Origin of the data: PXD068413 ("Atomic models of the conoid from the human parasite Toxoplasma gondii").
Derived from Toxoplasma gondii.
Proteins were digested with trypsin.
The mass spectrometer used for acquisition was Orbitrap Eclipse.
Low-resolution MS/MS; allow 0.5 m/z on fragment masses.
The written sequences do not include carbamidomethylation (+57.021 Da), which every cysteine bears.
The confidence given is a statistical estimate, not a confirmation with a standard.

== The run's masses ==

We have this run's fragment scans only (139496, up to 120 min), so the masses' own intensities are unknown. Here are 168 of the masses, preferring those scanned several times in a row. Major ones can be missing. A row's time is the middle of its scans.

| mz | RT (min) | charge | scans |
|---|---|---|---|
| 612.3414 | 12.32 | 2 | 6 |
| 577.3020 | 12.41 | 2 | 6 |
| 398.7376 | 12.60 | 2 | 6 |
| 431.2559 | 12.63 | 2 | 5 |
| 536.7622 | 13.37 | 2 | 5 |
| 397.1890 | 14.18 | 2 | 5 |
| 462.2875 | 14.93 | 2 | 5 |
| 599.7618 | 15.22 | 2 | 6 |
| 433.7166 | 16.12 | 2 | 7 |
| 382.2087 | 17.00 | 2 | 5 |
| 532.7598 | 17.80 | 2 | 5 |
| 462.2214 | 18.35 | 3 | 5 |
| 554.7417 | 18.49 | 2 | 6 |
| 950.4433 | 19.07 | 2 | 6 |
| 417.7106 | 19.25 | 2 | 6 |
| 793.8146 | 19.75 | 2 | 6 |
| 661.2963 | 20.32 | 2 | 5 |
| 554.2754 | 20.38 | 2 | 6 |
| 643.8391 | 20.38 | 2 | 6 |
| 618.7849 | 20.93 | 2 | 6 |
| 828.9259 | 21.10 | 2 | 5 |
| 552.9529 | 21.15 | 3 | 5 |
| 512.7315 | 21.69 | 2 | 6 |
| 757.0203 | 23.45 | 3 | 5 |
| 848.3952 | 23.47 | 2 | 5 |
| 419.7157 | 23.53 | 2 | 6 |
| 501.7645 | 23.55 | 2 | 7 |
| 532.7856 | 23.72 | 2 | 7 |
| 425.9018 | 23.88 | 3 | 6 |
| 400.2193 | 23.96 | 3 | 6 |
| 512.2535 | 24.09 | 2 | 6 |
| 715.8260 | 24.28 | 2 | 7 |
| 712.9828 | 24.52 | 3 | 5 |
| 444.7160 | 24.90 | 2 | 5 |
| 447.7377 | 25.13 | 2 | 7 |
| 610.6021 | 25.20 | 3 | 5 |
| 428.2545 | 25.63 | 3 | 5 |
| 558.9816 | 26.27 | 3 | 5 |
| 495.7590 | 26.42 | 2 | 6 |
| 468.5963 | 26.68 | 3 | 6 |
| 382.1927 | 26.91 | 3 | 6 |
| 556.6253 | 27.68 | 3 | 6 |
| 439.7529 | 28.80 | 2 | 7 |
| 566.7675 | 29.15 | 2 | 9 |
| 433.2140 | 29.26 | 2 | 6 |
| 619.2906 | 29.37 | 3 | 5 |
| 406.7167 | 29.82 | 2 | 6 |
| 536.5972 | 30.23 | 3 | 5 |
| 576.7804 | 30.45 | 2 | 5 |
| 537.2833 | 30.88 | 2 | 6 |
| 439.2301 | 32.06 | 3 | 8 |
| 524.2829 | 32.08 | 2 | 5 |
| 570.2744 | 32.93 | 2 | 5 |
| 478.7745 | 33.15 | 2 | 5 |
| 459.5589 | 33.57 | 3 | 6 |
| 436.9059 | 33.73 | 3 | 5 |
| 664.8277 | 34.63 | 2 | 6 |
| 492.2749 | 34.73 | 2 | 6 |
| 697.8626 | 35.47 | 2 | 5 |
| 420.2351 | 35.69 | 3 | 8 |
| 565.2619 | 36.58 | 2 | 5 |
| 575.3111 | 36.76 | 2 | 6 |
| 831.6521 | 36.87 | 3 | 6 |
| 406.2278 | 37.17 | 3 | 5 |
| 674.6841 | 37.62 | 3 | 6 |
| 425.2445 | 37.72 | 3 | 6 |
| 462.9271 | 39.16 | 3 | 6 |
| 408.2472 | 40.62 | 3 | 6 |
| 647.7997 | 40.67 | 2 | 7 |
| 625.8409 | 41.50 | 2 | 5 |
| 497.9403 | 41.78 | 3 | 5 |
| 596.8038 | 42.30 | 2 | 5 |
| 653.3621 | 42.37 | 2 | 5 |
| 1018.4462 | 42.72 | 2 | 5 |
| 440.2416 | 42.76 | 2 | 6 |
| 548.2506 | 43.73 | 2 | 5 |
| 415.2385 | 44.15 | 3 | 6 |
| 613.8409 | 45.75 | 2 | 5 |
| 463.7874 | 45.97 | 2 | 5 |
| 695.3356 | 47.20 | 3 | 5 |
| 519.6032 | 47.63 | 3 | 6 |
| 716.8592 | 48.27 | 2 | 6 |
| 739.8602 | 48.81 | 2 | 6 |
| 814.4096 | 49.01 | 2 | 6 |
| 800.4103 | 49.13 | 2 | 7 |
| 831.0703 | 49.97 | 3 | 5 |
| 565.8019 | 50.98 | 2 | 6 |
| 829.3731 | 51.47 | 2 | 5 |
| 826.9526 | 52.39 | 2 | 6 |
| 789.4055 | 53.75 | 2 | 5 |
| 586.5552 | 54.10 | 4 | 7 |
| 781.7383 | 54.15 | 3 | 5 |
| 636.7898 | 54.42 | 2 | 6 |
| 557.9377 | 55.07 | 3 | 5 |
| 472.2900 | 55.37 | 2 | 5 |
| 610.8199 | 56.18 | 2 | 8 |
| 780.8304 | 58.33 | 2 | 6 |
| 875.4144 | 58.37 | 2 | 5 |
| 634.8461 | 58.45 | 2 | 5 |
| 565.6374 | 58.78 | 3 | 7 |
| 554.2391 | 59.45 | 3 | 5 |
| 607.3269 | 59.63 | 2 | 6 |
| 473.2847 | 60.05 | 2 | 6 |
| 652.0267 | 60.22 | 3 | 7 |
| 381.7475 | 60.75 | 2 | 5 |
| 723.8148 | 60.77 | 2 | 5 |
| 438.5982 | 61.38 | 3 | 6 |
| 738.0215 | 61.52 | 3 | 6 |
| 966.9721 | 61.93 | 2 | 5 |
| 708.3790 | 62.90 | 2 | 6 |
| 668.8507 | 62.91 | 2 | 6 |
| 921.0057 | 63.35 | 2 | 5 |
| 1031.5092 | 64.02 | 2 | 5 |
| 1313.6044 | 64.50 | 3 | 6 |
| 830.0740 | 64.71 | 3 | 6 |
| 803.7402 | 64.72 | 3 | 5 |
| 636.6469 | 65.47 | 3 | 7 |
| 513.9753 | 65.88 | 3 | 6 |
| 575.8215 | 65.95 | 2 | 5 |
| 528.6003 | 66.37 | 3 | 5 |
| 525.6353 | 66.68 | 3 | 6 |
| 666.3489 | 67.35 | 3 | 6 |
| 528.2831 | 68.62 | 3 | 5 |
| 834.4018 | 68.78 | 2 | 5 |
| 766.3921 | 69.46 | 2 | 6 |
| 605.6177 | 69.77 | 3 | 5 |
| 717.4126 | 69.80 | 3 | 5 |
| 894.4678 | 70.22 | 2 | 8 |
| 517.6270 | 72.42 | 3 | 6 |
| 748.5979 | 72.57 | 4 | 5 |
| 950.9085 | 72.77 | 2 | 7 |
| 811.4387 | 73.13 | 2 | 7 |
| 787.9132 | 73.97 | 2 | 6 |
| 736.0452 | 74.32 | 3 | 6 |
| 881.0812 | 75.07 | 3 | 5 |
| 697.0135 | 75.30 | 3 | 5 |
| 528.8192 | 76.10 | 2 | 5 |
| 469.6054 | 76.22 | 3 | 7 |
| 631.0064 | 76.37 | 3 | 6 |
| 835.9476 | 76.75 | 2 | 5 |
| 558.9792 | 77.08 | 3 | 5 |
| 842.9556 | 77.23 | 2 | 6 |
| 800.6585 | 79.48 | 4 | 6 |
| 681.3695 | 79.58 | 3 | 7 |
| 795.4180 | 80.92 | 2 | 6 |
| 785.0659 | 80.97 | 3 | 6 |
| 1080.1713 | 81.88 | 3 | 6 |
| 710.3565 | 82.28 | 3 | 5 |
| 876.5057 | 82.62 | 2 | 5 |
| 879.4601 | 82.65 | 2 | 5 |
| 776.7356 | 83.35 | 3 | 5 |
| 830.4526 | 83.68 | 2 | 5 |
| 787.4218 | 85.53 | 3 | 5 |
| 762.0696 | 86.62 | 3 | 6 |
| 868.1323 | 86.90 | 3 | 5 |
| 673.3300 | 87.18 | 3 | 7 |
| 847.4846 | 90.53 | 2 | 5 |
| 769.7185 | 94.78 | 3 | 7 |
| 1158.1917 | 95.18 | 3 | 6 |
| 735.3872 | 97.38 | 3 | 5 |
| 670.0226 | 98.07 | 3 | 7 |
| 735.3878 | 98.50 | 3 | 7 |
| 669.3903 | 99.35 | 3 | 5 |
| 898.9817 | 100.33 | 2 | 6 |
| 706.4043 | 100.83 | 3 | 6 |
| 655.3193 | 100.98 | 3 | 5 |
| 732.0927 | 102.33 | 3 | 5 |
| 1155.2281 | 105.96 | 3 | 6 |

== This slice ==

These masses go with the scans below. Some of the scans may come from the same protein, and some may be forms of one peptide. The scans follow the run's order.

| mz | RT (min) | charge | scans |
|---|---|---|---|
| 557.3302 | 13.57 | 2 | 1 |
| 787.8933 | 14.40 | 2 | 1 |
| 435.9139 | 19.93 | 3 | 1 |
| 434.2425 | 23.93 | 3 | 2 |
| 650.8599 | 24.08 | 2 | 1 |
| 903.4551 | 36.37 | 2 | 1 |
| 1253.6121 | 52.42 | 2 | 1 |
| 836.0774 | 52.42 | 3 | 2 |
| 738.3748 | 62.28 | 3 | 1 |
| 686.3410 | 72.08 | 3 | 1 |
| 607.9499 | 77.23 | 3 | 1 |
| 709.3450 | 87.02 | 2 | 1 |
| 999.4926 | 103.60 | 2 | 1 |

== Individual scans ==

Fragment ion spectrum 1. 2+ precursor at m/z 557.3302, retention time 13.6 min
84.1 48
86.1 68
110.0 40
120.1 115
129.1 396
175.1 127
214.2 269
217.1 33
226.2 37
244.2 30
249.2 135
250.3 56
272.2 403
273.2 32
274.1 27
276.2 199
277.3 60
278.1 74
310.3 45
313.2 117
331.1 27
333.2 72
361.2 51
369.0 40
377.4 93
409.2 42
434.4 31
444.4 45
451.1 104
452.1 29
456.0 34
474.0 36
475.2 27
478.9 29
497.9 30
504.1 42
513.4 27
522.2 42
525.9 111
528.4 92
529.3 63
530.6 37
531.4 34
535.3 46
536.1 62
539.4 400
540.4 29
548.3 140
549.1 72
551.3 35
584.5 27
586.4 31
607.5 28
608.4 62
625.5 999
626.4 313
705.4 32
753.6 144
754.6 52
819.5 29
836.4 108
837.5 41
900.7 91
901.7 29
Ion assignments:
625.5 y5
626.4 y5 isotope
214.2 b3
753.6 y6
548.3 parent-H2O++
175.1 y1
313.2 y5++
120.1 F immonium
451.1 y7++
377.4 y6++
528.4 y4
900.7 y7
333.2 a4
608.4 y5-NH3
754.6 y6 isotope
361.2 b4
586.4 b6
901.7 y7 isotope
Top hit: GGVFKPPQKR
Estimated confidence: almost certain, 98%

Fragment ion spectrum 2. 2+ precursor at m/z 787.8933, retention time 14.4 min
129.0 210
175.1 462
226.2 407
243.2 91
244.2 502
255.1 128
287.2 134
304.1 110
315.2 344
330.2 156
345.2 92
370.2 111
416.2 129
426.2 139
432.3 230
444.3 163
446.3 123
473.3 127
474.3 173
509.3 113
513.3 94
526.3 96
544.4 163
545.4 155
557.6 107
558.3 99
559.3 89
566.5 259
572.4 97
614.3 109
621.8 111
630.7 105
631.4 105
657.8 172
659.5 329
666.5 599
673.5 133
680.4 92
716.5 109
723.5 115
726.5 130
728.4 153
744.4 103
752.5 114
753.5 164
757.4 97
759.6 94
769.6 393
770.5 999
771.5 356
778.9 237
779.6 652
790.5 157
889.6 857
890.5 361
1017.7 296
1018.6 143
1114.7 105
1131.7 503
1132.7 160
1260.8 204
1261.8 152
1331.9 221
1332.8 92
Ion assignments:
770.5 b8-NH3 or y7-H2O
889.6 y8
666.5 y12++
1131.7 y10
244.2 b3
175.1 y1
226.2 b3-H2O
769.6 b8-H2O
890.5 y8 isotope
315.2 b4
659.5 y6
1017.7 y9
566.5 y10++
778.9 parent-H2O++
1331.9 y12
1260.8 y11
474.3 y4
444.3 b5
1132.7 y10 isotope
545.4 y5
1261.8 y11 isotope
1018.6 y9 isotope
426.2 b5-H2O
287.2 y2-NH3 or a4
416.2 a5
509.3 y9++
304.1 y2
1114.7 y10-NH3
558.3 b6
759.6 y14++
1332.8 y12 isotope
Top hit: GSVAENKTENAGIER
Estimated confidence: almost certain, 99%

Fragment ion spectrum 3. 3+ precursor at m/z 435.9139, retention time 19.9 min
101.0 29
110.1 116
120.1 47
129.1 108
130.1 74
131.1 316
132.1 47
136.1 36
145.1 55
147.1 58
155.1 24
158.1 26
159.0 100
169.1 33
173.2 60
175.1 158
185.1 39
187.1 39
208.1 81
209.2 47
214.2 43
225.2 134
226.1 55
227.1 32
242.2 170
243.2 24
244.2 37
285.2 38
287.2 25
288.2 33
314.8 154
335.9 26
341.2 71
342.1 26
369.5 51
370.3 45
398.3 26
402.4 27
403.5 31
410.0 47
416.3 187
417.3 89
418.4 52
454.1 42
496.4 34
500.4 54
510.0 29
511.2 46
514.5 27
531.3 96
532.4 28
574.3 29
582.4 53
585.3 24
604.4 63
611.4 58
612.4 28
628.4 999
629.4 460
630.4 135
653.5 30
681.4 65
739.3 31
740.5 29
Ion assignments: nothing assigned
Top hit: unknown

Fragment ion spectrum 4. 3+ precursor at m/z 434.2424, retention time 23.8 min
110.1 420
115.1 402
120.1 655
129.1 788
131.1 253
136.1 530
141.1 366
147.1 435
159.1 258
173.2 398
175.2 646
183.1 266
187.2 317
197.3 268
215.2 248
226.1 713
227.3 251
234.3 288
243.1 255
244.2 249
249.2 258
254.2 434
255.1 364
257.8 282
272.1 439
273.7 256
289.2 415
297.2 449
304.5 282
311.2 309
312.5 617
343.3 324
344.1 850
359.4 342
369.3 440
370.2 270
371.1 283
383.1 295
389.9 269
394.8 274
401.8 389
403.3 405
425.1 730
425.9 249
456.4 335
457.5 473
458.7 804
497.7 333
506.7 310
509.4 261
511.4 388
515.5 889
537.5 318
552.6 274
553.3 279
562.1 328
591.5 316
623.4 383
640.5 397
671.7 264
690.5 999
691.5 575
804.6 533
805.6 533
Ion assignments:
690.5 y6
515.5 y9++ or b10++
175.2 y1
691.5 y6 isotope
804.6 y7
369.3 b4
272.1 y2 or b3
254.2 y2-H2O or b3-H2O
110.1 H immonium
456.4 y4
343.3 y3
159.1 b2
131.1 a2
Top hit: GTIPQNPHLAPR
Estimated confidence: about even, 50%
Not ruled out: GTLPQNPHLAPR - about even, 50%

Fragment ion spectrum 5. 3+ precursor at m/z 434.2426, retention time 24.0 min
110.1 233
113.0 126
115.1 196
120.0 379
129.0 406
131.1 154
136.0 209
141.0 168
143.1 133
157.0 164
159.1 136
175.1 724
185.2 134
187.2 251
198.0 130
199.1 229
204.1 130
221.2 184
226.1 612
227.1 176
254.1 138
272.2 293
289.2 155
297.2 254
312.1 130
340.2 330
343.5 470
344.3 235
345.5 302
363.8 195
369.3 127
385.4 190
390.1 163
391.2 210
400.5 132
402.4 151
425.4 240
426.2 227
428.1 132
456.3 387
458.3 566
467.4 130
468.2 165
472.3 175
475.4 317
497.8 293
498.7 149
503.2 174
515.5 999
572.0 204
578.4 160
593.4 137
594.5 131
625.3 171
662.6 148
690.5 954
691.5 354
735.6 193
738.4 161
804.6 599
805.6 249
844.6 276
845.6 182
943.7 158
Ion assignments:
515.5 y9++ or b10++
690.5 y6
175.1 y1
804.6 y7
456.3 y4
691.5 y6 isotope
272.2 y2 or b3
297.2 y5++ or b6-H2O++
805.6 y7 isotope
110.1 H immonium
572.0 y10++
131.1 a2
254.1 b3-H2O or y2-H2O
593.4 y5
159.1 b2
369.3 b4
Top hit: GTIPQNPHLAPR
Estimated confidence: about even, 50%
Not ruled out: GTLPQNPHLAPR - about even, 50%

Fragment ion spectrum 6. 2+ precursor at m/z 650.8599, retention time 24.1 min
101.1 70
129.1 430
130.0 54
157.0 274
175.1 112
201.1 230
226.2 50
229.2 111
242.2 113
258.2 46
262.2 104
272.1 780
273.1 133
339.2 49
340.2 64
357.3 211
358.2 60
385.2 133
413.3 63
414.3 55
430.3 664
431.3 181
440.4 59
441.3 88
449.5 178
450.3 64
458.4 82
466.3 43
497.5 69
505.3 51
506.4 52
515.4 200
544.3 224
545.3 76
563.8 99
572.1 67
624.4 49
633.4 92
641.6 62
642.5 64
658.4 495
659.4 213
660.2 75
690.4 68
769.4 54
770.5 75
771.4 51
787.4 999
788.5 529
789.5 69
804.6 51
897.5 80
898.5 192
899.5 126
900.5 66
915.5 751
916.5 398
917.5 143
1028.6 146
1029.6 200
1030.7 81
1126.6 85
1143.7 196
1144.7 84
Ion assignments:
787.4 y7-NH3
272.1 y2 or b3
915.5 y8-NH3
788.5 y7-NH3 isotope
916.5 y8-NH3 isotope
157.0 y1-H2O
515.4 y9++ or b10++
1029.6 y9 or b10
175.1 y1
1126.6 b11
497.5 b5
572.1 y10++
804.6 y7
Top hit: GTIPQNPHLAPR
Estimated confidence: less likely, 35%
Not ruled out: GTLPQNPHLAPR - less likely, 35%; QRVEELQRSR - less likely, 10%

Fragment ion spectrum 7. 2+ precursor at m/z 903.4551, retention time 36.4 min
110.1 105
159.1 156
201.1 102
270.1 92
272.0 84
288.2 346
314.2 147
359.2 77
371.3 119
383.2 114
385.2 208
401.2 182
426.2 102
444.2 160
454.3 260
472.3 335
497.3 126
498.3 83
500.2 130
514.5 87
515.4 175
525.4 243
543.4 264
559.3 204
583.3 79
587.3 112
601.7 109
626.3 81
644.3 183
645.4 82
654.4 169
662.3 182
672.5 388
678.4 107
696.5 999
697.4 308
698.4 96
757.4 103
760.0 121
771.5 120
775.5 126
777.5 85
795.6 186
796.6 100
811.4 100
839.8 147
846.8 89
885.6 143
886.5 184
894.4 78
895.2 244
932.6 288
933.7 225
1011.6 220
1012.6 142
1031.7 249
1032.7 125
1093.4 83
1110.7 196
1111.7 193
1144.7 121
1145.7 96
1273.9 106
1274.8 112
Ion assignments:
696.5 y6
288.2 b3
697.4 y6 isotope
932.6 y8
1031.7 y9
1011.6 b10
1110.7 b11
795.6 y7
644.3 b7-H2O
662.3 b7
444.2 b5-H2O
1012.6 b10 isotope
500.2 y4
775.5 b8
1032.7 y9 isotope
760.0 y14++
1144.7 y10
371.3 y3
678.4 y6-H2O
110.1 H immonium
757.4 b8-H2O
796.6 y7 isotope
1145.7 y10 isotope
777.5 y7-H2O
645.4 b7-H2O isotope
894.4 parent-H2O++
Top hit: DATSSAEIVHVPVESHK
Estimated confidence: almost certain, 99%

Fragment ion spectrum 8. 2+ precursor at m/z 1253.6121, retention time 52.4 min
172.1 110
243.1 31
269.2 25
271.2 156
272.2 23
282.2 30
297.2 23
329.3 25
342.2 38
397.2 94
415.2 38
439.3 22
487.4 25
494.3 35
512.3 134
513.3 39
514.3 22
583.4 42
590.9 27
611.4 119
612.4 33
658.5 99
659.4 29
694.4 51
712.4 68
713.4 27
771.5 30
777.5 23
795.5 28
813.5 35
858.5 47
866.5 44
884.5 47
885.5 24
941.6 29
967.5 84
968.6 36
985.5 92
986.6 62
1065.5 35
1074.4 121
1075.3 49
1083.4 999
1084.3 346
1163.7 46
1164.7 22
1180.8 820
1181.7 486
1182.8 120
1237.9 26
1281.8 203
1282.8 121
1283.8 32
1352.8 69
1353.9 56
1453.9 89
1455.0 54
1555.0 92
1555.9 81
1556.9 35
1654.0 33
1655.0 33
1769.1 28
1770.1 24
Ion assignments:
1083.4 y22++
1180.8 y12
1181.7 y12 isotope
1281.8 y13
271.2 b3
1282.8 y13 isotope
172.1 b2
658.5 y7
1555.0 y16
1453.9 y15
1555.9 y16 isotope
1352.8 y14
1353.9 y14 isotope
1455.0 y15 isotope
858.5 y9
1163.7 y12-NH3
583.4 y6-H2O
342.2 b4
1654.0 y17
1655.0 y17 isotope
243.1 a3
771.5 y8
659.4 y7 isotope
1769.1 y18
329.3 y3
487.4 y5
1770.1 y18 isotope
439.3 b5
1164.7 y12-NH3 isotope
Top hit: GNVAPPSDDVTTATPPQSIGNSAGPR
Estimated confidence: almost certain, 99%

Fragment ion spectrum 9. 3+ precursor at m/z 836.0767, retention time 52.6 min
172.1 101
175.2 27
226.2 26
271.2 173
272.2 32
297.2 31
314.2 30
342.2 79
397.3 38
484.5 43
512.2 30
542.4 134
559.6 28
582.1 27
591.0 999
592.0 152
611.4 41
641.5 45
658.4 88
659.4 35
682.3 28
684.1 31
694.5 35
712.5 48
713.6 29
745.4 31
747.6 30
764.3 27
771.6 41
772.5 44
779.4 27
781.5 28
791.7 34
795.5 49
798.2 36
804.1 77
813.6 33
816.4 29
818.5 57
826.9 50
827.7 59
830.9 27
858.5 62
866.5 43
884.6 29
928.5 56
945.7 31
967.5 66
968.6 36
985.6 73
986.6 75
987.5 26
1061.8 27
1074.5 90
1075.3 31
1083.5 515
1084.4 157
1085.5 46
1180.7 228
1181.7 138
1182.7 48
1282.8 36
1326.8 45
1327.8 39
The same neutral mass as scan 8, at another charge and at about the same time. The peaks in common include scan 8's b2, b3, b4, y7, y8, y9 and y12.
Ion assignments:
591.0 y12++
1083.5 y11 or y22++
1180.7 y12
271.2 b3
1181.7 y12 isotope
542.4 y11++
172.1 b2
1074.5 y22-NH3++ or y22-H2O++
658.4 y7
342.2 b4
986.6 y10
858.5 y9
827.7 y17++
712.5 b15++
1326.8 b14
771.6 y8
1327.8 b14 isotope
659.4 y7 isotope
314.2 a4
175.2 y1
987.5 y10 isotope
Top hit: GNVAPPSDDVTTATPPQSIGNSAGPR
Estimated confidence: almost certain, 99%

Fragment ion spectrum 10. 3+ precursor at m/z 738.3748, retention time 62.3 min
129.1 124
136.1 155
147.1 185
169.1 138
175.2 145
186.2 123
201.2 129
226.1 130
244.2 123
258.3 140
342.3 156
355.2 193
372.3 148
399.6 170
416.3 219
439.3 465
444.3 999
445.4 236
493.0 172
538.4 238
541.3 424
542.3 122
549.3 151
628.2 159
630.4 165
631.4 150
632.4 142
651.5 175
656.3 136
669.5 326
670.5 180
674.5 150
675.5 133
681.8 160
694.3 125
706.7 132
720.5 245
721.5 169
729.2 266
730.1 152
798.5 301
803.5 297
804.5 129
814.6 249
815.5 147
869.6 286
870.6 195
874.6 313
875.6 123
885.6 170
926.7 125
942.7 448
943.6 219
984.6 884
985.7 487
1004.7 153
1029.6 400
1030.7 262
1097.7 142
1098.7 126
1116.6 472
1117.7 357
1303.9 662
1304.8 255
Ion assignments:
444.3 b4
984.6 b9
985.7 b9 isotope
1116.6 y10
439.3 y3
942.7 y8
541.3 b5
1029.6 y9
1117.7 y10 isotope
669.5 b6
798.5 b7
869.6 b8
1030.7 y9 isotope
814.6 y6
538.4 y4
445.4 b4 isotope
943.6 y8 isotope
870.6 b8 isotope
147.1 y1
670.5 b6 isotope
651.5 y5
493.0 b9++
885.6 y7
136.1 Y immonium
549.3 b10++
815.5 y6 isotope
1097.7 b10
258.3 b2
1098.7 b10 isotope
542.3 b5 isotope
Top hit: RTSVPQEADLSSGAYLVYEK
Estimated confidence: almost certain, 99%

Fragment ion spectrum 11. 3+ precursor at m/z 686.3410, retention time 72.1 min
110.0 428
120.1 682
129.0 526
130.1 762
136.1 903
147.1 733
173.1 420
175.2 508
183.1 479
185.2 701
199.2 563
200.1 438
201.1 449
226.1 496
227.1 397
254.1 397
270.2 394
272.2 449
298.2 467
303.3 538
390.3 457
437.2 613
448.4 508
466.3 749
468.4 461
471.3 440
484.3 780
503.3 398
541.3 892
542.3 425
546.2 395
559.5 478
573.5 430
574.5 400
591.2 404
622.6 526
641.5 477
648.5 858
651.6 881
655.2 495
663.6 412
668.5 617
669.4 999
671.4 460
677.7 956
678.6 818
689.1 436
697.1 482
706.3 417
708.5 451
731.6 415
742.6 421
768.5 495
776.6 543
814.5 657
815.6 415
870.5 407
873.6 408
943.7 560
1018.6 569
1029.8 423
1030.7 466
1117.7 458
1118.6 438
Relative to scan 10, this peptide measures about 156.10 Da lighter. Shared peaks include that scan's y1, y5, y6 and y9. Moved by the same mass, divided by the ion's charge: scan 10's b10++ to 471.3 (b9++ here).
Ion assignments:
136.1 Y immonium
651.6 y5
147.1 y1
814.5 y6
622.6 b13++
708.5 y13++
471.3 b9++
1029.8 y9
815.6 y6 isotope
Top hit: TSVPQEADLSSGAYLVYEK
Estimated confidence: highly likely, 90%

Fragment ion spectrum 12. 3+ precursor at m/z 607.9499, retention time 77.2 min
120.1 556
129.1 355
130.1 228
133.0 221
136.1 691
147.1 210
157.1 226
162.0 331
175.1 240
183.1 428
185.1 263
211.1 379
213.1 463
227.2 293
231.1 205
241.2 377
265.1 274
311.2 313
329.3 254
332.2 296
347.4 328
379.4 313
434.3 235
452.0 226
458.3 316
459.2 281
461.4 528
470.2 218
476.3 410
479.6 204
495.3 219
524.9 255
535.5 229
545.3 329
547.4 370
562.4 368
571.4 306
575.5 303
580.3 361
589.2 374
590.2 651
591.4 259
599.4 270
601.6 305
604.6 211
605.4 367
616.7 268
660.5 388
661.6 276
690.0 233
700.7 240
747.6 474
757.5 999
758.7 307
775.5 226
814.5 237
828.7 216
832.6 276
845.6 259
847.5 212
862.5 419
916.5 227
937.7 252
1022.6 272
Ion assignments: nothing assigned
Top hit: no reliable match

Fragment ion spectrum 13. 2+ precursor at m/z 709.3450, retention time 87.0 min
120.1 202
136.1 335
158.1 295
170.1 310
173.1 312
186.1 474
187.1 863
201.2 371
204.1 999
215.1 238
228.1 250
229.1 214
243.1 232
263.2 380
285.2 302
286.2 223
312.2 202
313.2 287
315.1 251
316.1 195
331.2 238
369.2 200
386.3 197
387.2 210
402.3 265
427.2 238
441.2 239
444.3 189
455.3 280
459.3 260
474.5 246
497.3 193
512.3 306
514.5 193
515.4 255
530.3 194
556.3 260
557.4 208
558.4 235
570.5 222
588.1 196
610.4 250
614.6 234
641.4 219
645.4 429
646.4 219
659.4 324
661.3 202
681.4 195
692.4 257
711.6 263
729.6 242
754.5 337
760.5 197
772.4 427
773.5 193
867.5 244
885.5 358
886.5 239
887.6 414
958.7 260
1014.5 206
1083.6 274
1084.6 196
Ion assignments:
204.1 y2
187.1 y2-NH3
186.1 y2-H2O
772.4 b9
885.5 b10
754.5 b9-H2O
659.4 b8
512.3 b7-H2O
313.2 b4-H2O
1083.6 b12-H2O
459.3 b6
867.5 b10-H2O
441.2 b6-H2O
886.5 b10 isotope
331.2 b4
641.4 b8-H2O
646.4 y6
387.2 y4-NH3
1014.5 b11
386.3 y4-H2O
1084.6 b12-H2O isotope
530.3 b7
773.5 b9 isotope
Top hit: GSGEGAAELLESLNA
Estimated confidence: almost certain, 99%

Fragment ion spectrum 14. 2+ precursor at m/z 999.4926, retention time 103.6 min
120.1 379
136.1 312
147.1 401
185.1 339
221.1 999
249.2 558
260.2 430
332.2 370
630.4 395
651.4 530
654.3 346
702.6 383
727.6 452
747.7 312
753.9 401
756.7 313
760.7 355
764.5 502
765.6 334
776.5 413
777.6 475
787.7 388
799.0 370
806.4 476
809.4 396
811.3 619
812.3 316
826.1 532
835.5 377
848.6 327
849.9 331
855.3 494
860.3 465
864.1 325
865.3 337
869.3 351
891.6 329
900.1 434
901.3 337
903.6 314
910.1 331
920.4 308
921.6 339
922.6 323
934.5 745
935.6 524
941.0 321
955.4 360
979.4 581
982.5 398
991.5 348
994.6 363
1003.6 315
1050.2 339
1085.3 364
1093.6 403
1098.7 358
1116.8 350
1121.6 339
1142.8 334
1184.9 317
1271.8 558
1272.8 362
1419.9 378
Ion assignments:
221.1 a2
934.5 y8
249.2 b2
1271.8 y11
651.4 y5
935.6 y8 isotope
764.5 y6
260.2 y2
147.1 y1
120.1 F immonium
332.2 b3-H2O
1272.8 y11 isotope
1121.6 b10
136.1 Y immonium
Top hit: TFTTEM[Oxidation]SSYGLLYDLLK
Estimated confidence: almost certain, 99%

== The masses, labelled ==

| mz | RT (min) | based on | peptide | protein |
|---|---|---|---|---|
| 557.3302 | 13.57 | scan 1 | GGVFKPPQKR | Immune mapped protein 2 N-terminal domain-containing protein (A0A125YPB5) |
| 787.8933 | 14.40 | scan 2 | GSVAENKTENAGIER | Immune mapped protein 2 N-terminal domain-containing protein (A0A125YPB5) |
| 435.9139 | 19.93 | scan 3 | not assigned | - |
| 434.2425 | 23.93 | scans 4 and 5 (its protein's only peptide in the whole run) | GTIPQNPHLAPR (I or L uncertain) | Transmembrane protein (A0A125YQ41) (rests on one peptide) |
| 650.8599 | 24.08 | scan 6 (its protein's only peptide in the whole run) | GTIPQNPHLAPR (only a guess) | Transmembrane protein (A0A125YQ41), if the peptide is right (rests on one peptide) |
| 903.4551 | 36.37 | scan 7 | DATSSAEIVHVPVESHK | Immune mapped protein 2 N-terminal domain-containing protein (A0A125YPB5) |
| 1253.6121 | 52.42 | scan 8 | GNVAPPSDDVTTATPPQSIGNSAGPR | Immune mapped protein 2 N-terminal domain-containing protein (A0A125YPB5) |
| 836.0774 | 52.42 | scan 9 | GNVAPPSDDVTTATPPQSIGNSAGPR | Immune mapped protein 2 N-terminal domain-containing protein (A0A125YPB5) |
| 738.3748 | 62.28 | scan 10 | RTSVPQEADLSSGAYLVYEK | Immune mapped protein 2 N-terminal domain-containing protein (A0A125YPB5) |
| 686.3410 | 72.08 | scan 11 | TSVPQEADLSSGAYLVYEK | Immune mapped protein 2 N-terminal domain-containing protein (A0A125YPB5) |
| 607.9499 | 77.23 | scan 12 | not assigned | - |
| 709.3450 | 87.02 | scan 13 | GSGEGAAELLESLNA | Immune mapped protein 2 N-terminal domain-containing protein (A0A125YPB5) |
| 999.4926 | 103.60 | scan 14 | TFTTEM[Oxidation]SSYGLLYDLLK | Immune mapped protein 2 N-terminal domain-containing protein (A0A125YPB5) |

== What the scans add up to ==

- Scans 1, 2, 7, 8, 9, 10, 11, 13 and 14: 8 peptides of Immune mapped protein 2 N-terminal domain-containing protein (TGME49_255420, A0A125YPB5). These scans cover residues 11-68, 73-82, 101-120, 218-234 and 264-278 of its 278 residues.